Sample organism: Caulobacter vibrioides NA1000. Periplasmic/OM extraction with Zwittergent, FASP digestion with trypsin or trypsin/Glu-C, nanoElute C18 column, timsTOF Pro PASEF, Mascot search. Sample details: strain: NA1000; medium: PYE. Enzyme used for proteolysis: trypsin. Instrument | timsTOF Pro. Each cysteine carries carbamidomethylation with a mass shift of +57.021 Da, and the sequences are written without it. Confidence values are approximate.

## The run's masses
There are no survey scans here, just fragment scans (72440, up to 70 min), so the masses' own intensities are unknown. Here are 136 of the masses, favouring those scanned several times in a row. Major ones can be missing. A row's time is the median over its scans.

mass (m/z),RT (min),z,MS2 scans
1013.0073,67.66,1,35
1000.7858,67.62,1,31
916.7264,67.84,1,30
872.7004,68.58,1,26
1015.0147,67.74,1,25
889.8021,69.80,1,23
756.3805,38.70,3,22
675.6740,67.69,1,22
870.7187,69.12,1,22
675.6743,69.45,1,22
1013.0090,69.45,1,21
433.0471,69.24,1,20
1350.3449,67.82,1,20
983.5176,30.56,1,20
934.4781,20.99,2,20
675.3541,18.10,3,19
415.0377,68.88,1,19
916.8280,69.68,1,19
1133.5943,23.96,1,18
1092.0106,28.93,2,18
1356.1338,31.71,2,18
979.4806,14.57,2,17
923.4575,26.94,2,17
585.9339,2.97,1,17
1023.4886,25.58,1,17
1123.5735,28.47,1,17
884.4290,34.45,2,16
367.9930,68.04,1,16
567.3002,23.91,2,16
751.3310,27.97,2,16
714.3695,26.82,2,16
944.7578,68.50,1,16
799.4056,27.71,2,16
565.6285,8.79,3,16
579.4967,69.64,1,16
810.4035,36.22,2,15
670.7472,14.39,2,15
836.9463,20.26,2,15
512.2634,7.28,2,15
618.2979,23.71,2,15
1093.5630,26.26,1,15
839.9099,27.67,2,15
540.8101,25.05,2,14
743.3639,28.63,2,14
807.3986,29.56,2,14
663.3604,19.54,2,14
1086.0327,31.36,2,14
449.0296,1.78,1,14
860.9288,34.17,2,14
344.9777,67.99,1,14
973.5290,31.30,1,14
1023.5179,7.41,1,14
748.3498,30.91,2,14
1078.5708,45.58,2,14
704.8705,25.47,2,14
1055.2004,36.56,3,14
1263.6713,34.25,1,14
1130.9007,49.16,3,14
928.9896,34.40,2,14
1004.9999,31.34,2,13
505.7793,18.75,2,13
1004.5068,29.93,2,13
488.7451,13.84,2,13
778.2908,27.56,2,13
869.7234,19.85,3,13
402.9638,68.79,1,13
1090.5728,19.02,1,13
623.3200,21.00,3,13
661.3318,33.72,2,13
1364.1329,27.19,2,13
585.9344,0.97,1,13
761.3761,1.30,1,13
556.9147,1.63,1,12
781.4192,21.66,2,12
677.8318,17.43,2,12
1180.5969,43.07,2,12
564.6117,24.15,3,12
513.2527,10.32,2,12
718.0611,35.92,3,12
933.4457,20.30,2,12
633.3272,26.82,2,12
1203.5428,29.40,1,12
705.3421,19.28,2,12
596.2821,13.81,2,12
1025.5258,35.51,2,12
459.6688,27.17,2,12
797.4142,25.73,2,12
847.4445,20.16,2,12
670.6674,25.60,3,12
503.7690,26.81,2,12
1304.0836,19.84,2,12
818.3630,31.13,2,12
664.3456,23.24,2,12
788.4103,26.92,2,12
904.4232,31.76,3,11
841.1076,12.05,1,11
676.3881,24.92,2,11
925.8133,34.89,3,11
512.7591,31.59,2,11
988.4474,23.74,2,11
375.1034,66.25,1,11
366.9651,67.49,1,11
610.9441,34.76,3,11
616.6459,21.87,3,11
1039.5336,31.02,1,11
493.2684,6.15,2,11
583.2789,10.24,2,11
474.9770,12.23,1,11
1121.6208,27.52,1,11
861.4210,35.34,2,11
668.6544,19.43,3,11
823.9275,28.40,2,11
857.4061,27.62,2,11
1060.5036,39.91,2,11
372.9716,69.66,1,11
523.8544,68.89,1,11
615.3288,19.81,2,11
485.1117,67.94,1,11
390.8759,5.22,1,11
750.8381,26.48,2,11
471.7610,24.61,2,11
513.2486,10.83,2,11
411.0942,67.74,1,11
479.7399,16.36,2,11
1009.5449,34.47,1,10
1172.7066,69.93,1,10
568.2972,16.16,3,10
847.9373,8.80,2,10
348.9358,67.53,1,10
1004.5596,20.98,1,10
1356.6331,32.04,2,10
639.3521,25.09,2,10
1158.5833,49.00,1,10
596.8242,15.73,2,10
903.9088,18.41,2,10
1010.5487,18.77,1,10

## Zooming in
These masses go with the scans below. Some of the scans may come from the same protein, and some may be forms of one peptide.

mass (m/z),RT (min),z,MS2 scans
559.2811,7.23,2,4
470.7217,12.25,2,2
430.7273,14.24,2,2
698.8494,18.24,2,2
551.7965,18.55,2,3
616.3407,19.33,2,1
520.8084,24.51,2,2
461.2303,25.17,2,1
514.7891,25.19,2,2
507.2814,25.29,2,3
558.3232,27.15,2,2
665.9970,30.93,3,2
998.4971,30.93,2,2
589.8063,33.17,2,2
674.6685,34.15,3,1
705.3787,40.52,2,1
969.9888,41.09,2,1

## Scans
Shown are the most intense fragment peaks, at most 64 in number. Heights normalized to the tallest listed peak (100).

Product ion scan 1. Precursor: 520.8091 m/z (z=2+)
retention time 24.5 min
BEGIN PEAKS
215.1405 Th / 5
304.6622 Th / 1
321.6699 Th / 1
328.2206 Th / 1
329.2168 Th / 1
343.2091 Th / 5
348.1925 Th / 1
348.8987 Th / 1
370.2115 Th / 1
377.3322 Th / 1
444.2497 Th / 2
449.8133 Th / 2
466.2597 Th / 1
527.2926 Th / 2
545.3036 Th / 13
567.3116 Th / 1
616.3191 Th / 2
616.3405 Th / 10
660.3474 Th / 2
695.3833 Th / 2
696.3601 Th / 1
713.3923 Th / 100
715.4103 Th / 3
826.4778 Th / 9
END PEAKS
Hits:
1) TILAHALSSK: 60%
From: Uncharacterized protein (CC_3437, Q9A2W9), if the peptide is right
Assigned peaks: 713.3923 -> y7, 826.4778 -> y8, 215.1405 -> b2, 328.2206 -> b3, 695.3833 -> y7-H2O, 696.3601 -> y7-NH3, 348.1925 -> y7-H2O++

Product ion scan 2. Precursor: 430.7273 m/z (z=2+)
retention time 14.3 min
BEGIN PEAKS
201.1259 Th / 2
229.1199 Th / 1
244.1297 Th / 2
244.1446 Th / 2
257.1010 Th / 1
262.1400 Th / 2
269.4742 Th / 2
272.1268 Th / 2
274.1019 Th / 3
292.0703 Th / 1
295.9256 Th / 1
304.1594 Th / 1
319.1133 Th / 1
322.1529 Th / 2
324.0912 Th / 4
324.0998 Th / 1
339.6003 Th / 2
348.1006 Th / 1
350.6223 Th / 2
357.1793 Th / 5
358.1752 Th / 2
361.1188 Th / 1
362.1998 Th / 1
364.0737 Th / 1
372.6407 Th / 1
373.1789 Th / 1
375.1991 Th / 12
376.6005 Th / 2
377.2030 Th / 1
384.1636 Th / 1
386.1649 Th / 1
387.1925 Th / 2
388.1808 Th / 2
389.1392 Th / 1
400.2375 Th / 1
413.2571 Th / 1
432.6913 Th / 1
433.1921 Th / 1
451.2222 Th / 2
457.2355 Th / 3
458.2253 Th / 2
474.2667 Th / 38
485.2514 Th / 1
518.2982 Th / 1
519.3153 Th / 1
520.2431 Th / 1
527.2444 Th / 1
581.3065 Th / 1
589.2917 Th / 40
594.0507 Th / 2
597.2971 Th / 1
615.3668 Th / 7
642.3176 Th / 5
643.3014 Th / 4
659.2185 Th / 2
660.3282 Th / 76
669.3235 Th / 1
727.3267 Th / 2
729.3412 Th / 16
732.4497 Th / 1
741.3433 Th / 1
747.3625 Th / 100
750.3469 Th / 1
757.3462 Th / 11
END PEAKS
Hits:
1) LSADVAER: 99%
From: Organic solvent resistance transport system ATP-binding protein (CCNA_03810, A0A0H3CG33)
Assigned peaks: 304.1594 -> y2, 375.1991 -> y3, 474.2667 -> y4, 589.2917 -> y5, 660.3282 -> y6, 747.3625 -> y7, 201.1259 -> b2, 387.1925 -> b4, 358.1752 -> y3-NH3, 457.2355 -> y4-NH3, 229.1199 -> y4-NH3++, 642.3176 -> y6-H2O, 643.3014 -> y6-NH3, 322.1529 -> y6-NH3++, 729.3412 -> y7-H2O, 274.1019 -> int. SAD, 357.1793 -> int. ADVA

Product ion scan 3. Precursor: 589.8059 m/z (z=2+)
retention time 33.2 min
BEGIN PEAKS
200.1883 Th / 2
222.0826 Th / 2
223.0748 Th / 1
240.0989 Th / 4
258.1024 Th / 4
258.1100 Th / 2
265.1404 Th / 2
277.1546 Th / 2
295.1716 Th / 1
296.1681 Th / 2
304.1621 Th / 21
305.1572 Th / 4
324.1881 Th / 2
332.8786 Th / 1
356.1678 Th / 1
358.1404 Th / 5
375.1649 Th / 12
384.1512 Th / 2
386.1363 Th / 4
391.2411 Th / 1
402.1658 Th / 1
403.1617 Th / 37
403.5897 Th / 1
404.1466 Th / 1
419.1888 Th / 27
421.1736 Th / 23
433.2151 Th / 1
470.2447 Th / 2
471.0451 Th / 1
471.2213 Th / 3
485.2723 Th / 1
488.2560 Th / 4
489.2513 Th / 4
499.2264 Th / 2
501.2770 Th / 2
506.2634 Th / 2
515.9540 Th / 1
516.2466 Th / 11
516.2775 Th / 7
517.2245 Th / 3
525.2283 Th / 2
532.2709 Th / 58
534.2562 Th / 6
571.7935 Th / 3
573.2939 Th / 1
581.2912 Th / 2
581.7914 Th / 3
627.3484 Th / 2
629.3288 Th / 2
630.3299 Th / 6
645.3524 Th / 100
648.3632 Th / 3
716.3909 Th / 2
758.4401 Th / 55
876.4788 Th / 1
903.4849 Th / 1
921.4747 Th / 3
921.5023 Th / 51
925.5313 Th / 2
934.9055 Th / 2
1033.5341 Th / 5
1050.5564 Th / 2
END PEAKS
Hits:
1) EQYLLLDER: 99%
From: TonB-dependent receptor (CCNA_03574, A0A0H3CDQ6)
Assigned peaks: 304.1621 -> y2, 419.1888 -> y3, 532.2709 -> y4, 645.3524 -> y5, 758.4401 -> y6, 921.5023 -> y7, 258.1100 -> b2, 421.1736 -> b3, 534.2562 -> b4, 402.1658 -> y3-NH3, 627.3484 -> y5-H2O, 903.4849 -> y7-H2O, 516.2775 -> y8-H2O++, 240.0989 -> b2-H2O, 403.1617 -> b3-H2O, 404.1466 -> b3-NH3, 516.2466 -> b4-H2O, 517.2245 -> b4-NH3, 629.3288 -> b5-H2O, 506.2634 -> a4, 581.2912 -> p-NH3++, 277.1546 -> int. YL

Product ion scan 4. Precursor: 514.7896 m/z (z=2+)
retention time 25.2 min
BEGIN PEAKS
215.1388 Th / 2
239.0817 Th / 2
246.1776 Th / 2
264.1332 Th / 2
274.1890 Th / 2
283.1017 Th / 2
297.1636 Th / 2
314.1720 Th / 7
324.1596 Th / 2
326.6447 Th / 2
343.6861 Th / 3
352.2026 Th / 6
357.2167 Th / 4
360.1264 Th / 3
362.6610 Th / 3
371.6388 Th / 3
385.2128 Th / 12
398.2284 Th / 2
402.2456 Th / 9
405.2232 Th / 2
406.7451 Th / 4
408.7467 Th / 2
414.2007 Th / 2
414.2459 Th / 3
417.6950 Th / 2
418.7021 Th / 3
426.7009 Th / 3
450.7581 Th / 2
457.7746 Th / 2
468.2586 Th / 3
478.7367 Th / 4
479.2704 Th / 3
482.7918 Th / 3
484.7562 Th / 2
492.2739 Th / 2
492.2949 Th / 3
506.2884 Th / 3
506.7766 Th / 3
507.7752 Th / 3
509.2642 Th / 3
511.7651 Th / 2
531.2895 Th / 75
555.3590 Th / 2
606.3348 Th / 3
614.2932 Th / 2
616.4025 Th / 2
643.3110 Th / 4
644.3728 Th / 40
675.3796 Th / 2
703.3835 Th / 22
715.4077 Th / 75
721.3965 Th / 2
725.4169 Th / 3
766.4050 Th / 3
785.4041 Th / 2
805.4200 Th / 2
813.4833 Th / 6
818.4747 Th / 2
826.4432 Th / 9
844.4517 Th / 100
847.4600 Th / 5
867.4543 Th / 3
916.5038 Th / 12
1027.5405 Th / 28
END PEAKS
Hits:
1) AIEALEQVR: 99%
From: Organic solvent resistance transport system ATP-binding protein (CCNA_03810, A0A0H3CG33)
Assigned peaks: 274.1890 -> y2, 402.2456 -> y3, 531.2895 -> y4, 644.3728 -> y5, 715.4077 -> y6, 844.4517 -> y7, 479.2704 -> y8++, 314.1720 -> b3, 385.2128 -> b4, 826.4432 -> y7-H2O

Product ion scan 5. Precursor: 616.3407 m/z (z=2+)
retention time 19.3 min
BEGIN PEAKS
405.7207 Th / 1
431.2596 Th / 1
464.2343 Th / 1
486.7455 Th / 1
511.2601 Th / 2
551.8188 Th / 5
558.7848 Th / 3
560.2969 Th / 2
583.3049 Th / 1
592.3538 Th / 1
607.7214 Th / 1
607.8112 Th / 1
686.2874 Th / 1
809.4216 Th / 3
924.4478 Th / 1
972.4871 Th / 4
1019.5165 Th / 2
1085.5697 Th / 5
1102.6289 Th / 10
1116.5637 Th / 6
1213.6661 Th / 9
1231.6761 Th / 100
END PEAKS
Hits:
1) EVRPGVNGYLK: 90%
From: TonB-dependent receptor (CCNA_03574, A0A0H3CDQ6)
Assigned peaks: 1102.6289 -> y10, 551.8188 -> y10++, 809.4216 -> b8, 972.4871 -> b9, 486.7455 -> b9++, 1085.5697 -> b10, 1231.6761 -> p

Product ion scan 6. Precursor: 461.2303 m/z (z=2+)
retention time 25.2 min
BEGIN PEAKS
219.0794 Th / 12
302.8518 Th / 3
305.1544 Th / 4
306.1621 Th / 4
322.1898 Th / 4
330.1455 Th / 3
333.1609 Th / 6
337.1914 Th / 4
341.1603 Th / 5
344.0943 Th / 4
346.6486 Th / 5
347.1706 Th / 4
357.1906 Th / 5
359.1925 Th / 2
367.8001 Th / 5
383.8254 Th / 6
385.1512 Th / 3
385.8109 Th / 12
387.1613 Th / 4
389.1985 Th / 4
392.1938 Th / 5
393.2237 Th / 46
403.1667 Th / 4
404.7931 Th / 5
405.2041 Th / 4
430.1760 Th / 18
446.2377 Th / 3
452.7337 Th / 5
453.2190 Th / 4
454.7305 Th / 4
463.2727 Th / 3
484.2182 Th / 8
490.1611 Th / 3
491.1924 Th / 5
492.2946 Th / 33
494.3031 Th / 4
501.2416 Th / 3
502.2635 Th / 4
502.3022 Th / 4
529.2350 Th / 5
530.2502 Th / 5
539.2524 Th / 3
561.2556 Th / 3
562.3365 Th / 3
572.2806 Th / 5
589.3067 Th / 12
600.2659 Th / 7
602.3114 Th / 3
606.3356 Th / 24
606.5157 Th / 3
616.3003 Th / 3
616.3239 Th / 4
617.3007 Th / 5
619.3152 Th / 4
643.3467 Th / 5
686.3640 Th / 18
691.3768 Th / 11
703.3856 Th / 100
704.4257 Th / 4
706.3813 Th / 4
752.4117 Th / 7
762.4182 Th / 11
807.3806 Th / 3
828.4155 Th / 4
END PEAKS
Hits:
1) WENVAFR: 85%
From: Organic solvent resistance transport system ATP-binding protein (CCNA_03810, A0A0H3CG33)
Assigned peaks: 322.1898 -> y2, 393.2237 -> y3, 492.2946 -> y4, 606.3356 -> y5, 430.1760 -> b3, 529.2350 -> b4, 600.2659 -> b5, 589.3067 -> y5-NH3, 359.1925 -> y6-H2O++, 501.2416 -> a4, 572.2806 -> a5

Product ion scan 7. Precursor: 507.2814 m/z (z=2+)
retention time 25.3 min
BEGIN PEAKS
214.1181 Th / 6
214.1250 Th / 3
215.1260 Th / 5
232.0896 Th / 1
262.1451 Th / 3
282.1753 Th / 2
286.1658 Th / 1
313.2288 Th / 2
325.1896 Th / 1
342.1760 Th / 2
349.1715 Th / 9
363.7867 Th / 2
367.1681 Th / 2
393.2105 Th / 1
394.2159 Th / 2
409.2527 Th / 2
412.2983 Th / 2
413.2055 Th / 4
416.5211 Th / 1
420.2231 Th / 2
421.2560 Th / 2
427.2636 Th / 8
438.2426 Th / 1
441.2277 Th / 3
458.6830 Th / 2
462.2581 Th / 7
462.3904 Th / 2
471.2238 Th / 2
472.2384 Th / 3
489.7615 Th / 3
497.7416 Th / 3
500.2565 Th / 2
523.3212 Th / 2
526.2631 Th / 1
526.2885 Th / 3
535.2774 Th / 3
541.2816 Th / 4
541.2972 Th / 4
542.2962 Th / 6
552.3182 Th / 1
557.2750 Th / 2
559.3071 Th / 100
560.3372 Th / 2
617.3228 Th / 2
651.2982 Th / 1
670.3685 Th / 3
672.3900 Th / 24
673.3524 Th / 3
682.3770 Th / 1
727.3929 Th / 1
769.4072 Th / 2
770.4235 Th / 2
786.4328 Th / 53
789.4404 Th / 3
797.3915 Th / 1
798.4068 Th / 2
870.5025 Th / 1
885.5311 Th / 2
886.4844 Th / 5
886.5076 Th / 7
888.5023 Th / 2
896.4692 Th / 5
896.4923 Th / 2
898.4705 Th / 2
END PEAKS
Hits:
1) GAVNIPISDK: 99%
From: TonB-dependent receptor (CCNA_03574, A0A0H3CDQ6)
Assigned peaks: 349.1715 -> y3, 462.2581 -> y4, 559.3071 -> y5, 672.3900 -> y6, 786.4328 -> y7, 342.1760 -> b4, 552.3182 -> b6, 541.2972 -> y5-H2O, 769.4072 -> y7-NH3, 214.1181 -> int. VN

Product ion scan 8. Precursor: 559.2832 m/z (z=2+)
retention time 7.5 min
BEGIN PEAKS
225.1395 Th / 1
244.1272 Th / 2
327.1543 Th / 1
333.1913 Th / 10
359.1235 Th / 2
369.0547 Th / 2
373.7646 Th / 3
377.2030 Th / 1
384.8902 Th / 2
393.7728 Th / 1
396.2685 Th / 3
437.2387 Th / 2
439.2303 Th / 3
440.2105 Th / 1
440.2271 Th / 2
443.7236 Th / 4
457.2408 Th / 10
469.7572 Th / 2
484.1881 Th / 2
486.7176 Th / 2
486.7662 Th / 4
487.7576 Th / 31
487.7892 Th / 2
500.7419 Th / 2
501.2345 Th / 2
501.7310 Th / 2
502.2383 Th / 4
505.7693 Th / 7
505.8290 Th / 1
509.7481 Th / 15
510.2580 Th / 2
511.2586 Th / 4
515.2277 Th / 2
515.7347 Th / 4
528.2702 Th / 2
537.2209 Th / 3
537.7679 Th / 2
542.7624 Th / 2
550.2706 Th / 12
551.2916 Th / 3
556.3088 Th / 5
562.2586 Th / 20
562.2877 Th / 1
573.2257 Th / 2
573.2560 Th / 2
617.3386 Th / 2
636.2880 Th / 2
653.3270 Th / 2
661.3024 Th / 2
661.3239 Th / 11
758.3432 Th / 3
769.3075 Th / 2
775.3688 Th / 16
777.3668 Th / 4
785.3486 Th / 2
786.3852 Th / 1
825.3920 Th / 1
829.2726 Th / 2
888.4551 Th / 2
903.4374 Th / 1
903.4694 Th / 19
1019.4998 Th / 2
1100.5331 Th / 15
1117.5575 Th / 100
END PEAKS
Hits:
1) VDKNVNDGTR: 99%
From: TonB-dependent receptor (CCNA_03574, A0A0H3CDQ6)
Assigned peaks: 333.1913 -> y3, 562.2586 -> y5, 661.3239 -> y6, 775.3688 -> y7, 903.4694 -> y8, 509.7481 -> y9++, 457.2408 -> b4, 556.3088 -> b5, 758.3432 -> y7-NH3, 443.7236 -> y8-NH3++, 500.7419 -> y9-H2O++, 501.2345 -> y9-NH3++, 439.2303 -> b4-H2O, 440.2105 -> b4-NH3, 653.3270 -> b6-NH3, 1117.5575 -> p

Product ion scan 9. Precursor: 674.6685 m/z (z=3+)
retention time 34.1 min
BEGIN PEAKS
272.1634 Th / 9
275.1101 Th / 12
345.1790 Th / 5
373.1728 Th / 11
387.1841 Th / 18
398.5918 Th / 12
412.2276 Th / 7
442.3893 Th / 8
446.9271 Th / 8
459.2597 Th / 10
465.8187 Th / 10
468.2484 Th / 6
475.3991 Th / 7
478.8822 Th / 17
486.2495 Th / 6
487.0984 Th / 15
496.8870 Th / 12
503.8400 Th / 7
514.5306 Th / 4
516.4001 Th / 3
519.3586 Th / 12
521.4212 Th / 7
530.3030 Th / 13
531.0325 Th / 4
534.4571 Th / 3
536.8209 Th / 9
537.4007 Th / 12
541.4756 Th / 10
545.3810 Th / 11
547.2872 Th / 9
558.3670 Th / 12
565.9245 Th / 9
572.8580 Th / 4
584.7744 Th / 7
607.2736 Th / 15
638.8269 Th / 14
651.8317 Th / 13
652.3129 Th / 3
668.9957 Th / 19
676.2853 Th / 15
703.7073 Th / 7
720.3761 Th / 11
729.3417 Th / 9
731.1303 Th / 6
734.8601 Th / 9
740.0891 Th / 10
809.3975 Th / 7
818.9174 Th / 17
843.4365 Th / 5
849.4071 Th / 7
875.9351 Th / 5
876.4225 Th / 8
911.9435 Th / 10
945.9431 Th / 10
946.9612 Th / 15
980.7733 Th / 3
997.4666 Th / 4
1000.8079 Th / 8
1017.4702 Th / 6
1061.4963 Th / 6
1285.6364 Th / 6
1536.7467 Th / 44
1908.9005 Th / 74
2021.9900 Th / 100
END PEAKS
Against scan 2, this peptide measures about 1161.54 Da heavier. Shared peaks include scan 2's b4. Moved by the same mass: scan 2's y3 to 1536.7467 (y14 here), y7 to 1908.9005 (y18 here).
Hits:
1) LSADVAERFPSELSGGMQK: 90%
From: Organic solvent resistance transport system ATP-binding protein (CCNA_03810, A0A0H3CG33)
Assigned peaks: 720.3761 -> y7, 849.4071 -> y8, 1536.7467 -> y14, 875.9351 -> y16++, 1908.9005 -> y18, 272.1634 -> b3, 387.1841 -> b4, 486.2495 -> b5, 651.8317 -> b12++, 809.3975 -> y15-H2O++, 945.9431 -> y18-H2O++, 468.2484 -> b5-H2O, 668.9957 -> p-NH3+++, 2021.9900 -> p, 373.1728 -> int. SADV

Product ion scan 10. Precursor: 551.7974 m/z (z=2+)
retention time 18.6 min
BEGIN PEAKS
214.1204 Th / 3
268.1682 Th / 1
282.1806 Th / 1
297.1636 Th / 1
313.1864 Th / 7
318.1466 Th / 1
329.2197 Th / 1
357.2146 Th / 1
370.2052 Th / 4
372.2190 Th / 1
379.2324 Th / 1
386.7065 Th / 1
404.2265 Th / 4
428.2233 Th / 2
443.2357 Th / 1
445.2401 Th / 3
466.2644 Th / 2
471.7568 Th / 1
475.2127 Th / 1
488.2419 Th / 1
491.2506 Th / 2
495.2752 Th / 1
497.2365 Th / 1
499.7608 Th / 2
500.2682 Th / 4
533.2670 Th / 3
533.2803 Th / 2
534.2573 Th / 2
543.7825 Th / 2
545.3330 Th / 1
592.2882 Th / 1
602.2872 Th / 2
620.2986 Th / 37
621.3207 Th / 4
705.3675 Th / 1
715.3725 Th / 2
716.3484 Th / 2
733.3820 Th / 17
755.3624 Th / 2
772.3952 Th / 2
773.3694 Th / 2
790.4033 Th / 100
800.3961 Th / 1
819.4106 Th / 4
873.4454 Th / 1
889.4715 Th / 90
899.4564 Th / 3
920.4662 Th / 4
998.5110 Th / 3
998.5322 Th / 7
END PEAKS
Hits:
1) NVVGLSETQR: 99%
From: Organic solvent resistance transport system ATP-binding protein (CCNA_03810, A0A0H3CG33)
Assigned peaks: 404.2265 -> y3, 533.2670 -> y4, 620.2986 -> y5, 733.3820 -> y6, 790.4033 -> y7, 889.4715 -> y8, 445.2401 -> y8++, 214.1204 -> b2, 313.1864 -> b3, 370.2052 -> b4, 602.2872 -> y5-H2O, 715.3725 -> y6-H2O, 772.3952 -> y7-H2O, 466.2644 -> b5-NH3, 357.2146 -> int. VGLS

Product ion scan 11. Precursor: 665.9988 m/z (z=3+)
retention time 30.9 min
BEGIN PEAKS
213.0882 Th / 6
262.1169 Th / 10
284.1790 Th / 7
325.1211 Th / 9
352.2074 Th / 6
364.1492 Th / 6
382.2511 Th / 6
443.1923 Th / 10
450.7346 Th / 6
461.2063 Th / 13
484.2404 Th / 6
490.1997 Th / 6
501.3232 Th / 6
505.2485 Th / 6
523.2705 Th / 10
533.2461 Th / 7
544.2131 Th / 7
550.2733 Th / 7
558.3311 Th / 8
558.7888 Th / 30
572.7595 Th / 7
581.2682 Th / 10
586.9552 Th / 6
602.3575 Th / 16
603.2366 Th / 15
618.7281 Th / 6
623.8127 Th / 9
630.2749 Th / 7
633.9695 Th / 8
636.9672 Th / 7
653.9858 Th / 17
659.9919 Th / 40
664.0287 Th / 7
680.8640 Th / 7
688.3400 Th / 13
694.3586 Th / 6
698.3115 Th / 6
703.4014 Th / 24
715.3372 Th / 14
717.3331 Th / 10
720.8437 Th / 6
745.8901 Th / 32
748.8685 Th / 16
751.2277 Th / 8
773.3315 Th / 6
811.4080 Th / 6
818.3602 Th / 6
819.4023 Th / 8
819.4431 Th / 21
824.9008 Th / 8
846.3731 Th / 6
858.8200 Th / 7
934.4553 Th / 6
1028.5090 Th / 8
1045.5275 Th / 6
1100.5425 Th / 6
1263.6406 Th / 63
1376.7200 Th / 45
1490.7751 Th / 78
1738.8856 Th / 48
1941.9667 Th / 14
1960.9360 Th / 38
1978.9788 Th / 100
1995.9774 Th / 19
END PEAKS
Hits:
1) QETFNLFANNNTTTRPK: 99%
From: TonB-dependent receptor (CCNA_03574, A0A0H3CDQ6)
Assigned peaks: 501.3232 -> y4, 602.3575 -> y5, 703.4014 -> y6, 352.2074 -> y6++, 1045.5275 -> y9, 523.2705 -> y9++, 558.7888 -> y10++, 1263.6406 -> y11, 1376.7200 -> y12, 1490.7751 -> y13, 745.8901 -> y13++, 1738.8856 -> y15, 934.4553 -> y16++, 1028.5090 -> y9-NH3, 550.2733 -> y10-NH3++, 623.8127 -> y11-NH3++, 603.2366 -> b5-NH3, 715.3372 -> b6-H2O, 659.9919 -> p-H2O+++, 1995.9774 -> p, 262.1169 -> int. FN

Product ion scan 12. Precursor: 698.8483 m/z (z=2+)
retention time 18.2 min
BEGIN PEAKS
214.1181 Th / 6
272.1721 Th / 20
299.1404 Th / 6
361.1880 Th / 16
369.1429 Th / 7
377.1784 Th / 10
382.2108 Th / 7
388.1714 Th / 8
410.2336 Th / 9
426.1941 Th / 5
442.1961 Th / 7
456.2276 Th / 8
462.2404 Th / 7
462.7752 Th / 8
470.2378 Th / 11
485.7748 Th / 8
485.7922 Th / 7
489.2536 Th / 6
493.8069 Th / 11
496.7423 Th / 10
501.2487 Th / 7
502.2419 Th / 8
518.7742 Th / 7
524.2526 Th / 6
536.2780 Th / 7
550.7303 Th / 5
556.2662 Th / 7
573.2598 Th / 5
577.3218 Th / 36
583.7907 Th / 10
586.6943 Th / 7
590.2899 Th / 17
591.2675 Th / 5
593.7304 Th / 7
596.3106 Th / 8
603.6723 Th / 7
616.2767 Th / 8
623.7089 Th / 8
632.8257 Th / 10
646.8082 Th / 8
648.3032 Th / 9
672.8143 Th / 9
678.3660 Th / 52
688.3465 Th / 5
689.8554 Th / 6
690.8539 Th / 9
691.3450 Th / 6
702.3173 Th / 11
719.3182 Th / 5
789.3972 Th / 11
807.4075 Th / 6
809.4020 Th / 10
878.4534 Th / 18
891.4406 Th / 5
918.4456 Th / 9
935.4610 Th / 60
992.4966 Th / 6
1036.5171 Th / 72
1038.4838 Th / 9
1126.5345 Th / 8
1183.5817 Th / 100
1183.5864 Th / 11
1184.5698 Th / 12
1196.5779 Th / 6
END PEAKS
Hits:
1) NVFTGAETPAHPR: 99%
From: Alanine--tRNA ligase (alaS, Q9A5C1)
Assigned peaks: 272.1721 -> y2, 577.3218 -> y5, 678.3660 -> y6, 807.4075 -> y7, 878.4534 -> y8, 935.4610 -> y9, 1036.5171 -> y10, 1183.5864 -> y11, 214.1181 -> b2, 361.1880 -> b3, 462.2404 -> b4, 590.2899 -> b6, 789.3972 -> y7-H2O, 918.4456 -> y9-NH3, 583.7907 -> y11-NH3++, 632.8257 -> y12-H2O++, 501.2487 -> b5-H2O, 573.2598 -> b6-NH3, 702.3173 -> b7-NH3, 689.8554 -> p-H2O++

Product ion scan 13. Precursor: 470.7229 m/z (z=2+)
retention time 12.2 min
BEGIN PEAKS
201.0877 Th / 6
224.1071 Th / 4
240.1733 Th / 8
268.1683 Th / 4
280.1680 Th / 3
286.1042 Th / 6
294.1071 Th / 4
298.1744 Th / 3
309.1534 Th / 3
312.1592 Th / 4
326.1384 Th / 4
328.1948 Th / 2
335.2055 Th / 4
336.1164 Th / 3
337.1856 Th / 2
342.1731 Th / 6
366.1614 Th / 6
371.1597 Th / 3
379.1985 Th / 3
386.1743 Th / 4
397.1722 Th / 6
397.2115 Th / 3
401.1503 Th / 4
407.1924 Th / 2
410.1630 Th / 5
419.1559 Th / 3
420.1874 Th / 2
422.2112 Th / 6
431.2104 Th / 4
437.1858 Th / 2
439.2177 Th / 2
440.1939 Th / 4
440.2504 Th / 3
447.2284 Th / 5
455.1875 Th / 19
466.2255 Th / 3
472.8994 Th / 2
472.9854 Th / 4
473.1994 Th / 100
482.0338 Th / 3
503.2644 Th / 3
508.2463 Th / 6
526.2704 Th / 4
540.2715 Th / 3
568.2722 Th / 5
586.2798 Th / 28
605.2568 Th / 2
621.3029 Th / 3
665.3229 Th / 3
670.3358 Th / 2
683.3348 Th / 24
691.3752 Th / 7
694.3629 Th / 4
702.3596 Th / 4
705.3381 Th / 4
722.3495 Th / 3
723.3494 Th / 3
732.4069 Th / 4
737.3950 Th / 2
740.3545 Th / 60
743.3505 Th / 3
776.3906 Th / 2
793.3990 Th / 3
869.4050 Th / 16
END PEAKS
Hits:
1) AEGPISETH: 99%
From: Organic solvent resistance transport system ATP-binding protein (CCNA_03810, A0A0H3CG33)
Assigned peaks: 386.1743 -> y3, 473.1994 -> y4, 586.2798 -> y5, 683.3348 -> y6, 342.1731 -> y6++, 740.3545 -> y7, 869.4050 -> y8, 201.0877 -> b2, 455.1875 -> y4-H2O, 568.2722 -> y5-H2O, 665.3229 -> y6-H2O, 722.3495 -> y7-H2O, 268.1683 -> int. GPI, 280.1680 -> int. PIS-H2O, 298.1744 -> int. PIS, 397.2115 -> int. EGPI

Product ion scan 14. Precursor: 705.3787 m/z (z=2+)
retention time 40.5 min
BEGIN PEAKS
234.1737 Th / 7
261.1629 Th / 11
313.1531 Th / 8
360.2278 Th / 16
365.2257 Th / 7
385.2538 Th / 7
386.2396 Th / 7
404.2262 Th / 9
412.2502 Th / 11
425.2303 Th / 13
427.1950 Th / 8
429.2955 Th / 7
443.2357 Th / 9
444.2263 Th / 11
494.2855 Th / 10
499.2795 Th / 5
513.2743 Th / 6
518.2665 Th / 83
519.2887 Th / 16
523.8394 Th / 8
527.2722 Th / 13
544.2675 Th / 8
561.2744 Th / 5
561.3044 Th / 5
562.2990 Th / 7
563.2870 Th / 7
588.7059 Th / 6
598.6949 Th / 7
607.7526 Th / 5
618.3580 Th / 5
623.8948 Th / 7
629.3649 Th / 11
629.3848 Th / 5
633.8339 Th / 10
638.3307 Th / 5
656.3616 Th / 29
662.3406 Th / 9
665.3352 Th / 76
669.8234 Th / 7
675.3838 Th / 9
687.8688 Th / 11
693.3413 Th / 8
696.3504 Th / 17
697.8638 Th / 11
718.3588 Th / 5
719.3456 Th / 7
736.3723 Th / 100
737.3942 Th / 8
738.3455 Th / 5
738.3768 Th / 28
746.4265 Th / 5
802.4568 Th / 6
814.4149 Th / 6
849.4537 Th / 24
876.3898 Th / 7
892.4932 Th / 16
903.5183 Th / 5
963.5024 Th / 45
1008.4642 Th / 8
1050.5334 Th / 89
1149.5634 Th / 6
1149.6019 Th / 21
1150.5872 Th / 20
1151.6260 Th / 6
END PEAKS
Hits:
1) LFVSNLAFGGATGR: 99%
From: TonB-dependent receptor (CCNA_03574, A0A0H3CDQ6)
Assigned peaks: 404.2262 -> y4, 518.2665 -> y6, 665.3352 -> y7, 736.3723 -> y8, 849.4537 -> y9, 425.2303 -> y9++, 963.5024 -> y10, 1050.5334 -> y11, 1149.6019 -> y12, 261.1629 -> b2, 360.2278 -> b3, 561.3044 -> b5, 892.4932 -> b8, 443.2357 -> y5-H2O, 444.2263 -> y5-NH3, 718.3588 -> y8-H2O, 719.3456 -> y8-NH3

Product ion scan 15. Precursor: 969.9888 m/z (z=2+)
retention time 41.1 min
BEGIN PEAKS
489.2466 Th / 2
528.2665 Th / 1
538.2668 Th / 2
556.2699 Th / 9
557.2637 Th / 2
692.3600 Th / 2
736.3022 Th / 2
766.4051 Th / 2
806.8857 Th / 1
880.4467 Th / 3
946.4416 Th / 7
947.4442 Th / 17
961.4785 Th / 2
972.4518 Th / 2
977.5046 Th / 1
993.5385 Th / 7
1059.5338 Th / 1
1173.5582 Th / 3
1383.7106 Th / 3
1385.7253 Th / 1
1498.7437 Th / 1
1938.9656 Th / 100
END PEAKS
Hits:
1) LGGVNDPLNIPLCSAQDR: 45%
2) LGGVNDPLNLPLCSAQDR: 45%
From: TonB-dependent receptor (CCNA_03574, A0A0H3CDQ6)
Assigned peaks under the best match: 489.2466 -> y4, 736.3022 -> y6, 946.4416 -> y8, 1059.5338 -> y9, 1173.5582 -> y10, 1383.7106 -> y12, 692.3600 -> y12++, 1498.7437 -> y13, 806.8857 -> y14++, 556.2699 -> b6, 766.4051 -> b8, 880.4467 -> b9, 993.5385 -> b10, 538.2668 -> b6-H2O, 961.4785 -> p-NH3++, 1938.9656 -> p

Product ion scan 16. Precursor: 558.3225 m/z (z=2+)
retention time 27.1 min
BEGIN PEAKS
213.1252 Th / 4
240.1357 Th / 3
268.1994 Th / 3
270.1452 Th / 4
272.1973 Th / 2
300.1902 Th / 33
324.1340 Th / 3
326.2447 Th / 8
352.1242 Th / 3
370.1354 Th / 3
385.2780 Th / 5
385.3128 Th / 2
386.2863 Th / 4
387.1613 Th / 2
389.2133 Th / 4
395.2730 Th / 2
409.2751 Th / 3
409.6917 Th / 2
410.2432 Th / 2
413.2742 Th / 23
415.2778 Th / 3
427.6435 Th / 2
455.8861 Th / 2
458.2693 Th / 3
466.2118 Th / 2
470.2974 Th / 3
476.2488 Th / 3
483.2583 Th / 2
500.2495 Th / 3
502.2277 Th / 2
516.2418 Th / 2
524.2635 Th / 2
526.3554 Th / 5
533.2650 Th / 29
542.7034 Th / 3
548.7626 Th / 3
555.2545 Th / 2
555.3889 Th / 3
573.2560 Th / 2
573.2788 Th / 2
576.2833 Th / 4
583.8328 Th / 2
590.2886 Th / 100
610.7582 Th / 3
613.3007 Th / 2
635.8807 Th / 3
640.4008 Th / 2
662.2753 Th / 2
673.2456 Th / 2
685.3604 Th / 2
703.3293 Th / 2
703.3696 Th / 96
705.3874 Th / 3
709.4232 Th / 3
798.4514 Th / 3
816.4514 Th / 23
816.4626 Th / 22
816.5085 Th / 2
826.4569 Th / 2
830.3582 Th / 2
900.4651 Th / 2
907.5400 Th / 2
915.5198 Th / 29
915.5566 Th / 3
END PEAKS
Hits:
1) SLVIIGGSGQGK: 99%
From: Organic solvent resistance transport system ATP-binding protein (CCNA_03810, A0A0H3CG33)
Assigned peaks: 389.2133 -> y4, 476.2488 -> y5, 533.2650 -> y6, 590.2886 -> y7, 703.3696 -> y8, 816.4626 -> y9, 915.5198 -> y10, 458.2693 -> y10++, 300.1902 -> b3, 413.2742 -> b4, 526.3554 -> b5, 640.4008 -> b7, 516.2418 -> y6-NH3, 573.2560 -> y7-NH3, 685.3604 -> y8-H2O, 798.4514 -> y9-H2O, 709.4232 -> b8-H2O, 272.1973 -> a3, 385.2780 -> a4, 326.2447 -> int. LVI

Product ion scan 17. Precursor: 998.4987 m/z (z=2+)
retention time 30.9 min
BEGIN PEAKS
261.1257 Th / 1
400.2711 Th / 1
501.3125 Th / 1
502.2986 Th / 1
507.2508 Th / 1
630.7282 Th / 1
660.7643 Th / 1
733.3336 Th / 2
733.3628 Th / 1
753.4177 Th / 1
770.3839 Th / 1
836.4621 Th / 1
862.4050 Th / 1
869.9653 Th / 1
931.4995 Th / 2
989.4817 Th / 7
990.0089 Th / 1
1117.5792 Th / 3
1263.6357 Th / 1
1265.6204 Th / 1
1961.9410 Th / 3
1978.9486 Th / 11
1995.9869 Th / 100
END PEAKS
Hits:
1) QETFNLFANNNTTTRPK: 90%
From: TonB-dependent receptor (CCNA_03574, A0A0H3CDQ6)
Assigned peaks: 400.2711 -> y3, 501.3125 -> y4, 931.4995 -> y8, 1263.6357 -> y11, 733.3628 -> b6, 862.4050 -> b7-H2O, 989.4817 -> p-H2O++, 1995.9869 -> p

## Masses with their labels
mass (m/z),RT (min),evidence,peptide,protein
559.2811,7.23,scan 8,VDKNVNDGTR,TonB-dependent receptor (A0A0H3CDQ6)
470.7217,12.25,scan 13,AEGPISETH,Organic solvent resistance transport system ATP-binding protein (A0A0H3CG33)
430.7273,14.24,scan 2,LSADVAER,Organic solvent resistance transport system ATP-binding protein (A0A0H3CG33)
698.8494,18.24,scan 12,NVFTGAETPAHPR,alaS
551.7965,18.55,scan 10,NVVGLSETQR,Organic solvent resistance transport system ATP-binding protein (A0A0H3CG33)
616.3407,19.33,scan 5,EVRPGVNGYLK,TonB-dependent receptor (A0A0H3CDQ6)
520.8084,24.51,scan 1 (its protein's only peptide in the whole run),TILAHALSSK (uncertain),"Uncharacterized protein (Q9A2W9), if the peptide is right (rests on one peptide)"
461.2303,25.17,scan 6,WENVAFR,Organic solvent resistance transport system ATP-binding protein (A0A0H3CG33)
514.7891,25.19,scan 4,AIEALEQVR,Organic solvent resistance transport system ATP-binding protein (A0A0H3CG33)
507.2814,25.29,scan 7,GAVNIPISDK,TonB-dependent receptor (A0A0H3CDQ6)
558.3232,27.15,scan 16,SLVIIGGSGQGK,Organic solvent resistance transport system ATP-binding protein (A0A0H3CG33)
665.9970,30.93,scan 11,QETFNLFANNNTTTRPK,TonB-dependent receptor (A0A0H3CDQ6)
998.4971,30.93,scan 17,QETFNLFANNNTTTRPK,TonB-dependent receptor (A0A0H3CDQ6)
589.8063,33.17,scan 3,EQYLLLDER,TonB-dependent receptor (A0A0H3CDQ6)
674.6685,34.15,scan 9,LSADVAERFPSELSGGMQK,Organic solvent resistance transport system ATP-binding protein (A0A0H3CG33)
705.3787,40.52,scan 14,LFVSNLAFGGATGR,TonB-dependent receptor (A0A0H3CDQ6)
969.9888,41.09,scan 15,LGGVNDPLNIPLCSAQDR (I or L uncertain),TonB-dependent receptor (A0A0H3CDQ6)

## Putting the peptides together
- Scans 2, 4, 6, 9, 10, 13 and 16: 7 peptides of Organic solvent resistance transport system ATP-binding protein (CCNA_03810, A0A0H3CG33). These scans cover residues 35-46, 70-79, 102-108, 124-151 and 248-256 of its 256 residues.
- Scans 3, 5, 7, 8, 11, 14, 15 and 17: 7 peptides of TonB-dependent receptor (CCNA_03574, A0A0H3CDQ6). These scans cover residues 204-213, 238-247, 281-297, 304-312, 535-552, 682-692 and 714-727 of its 800 residues.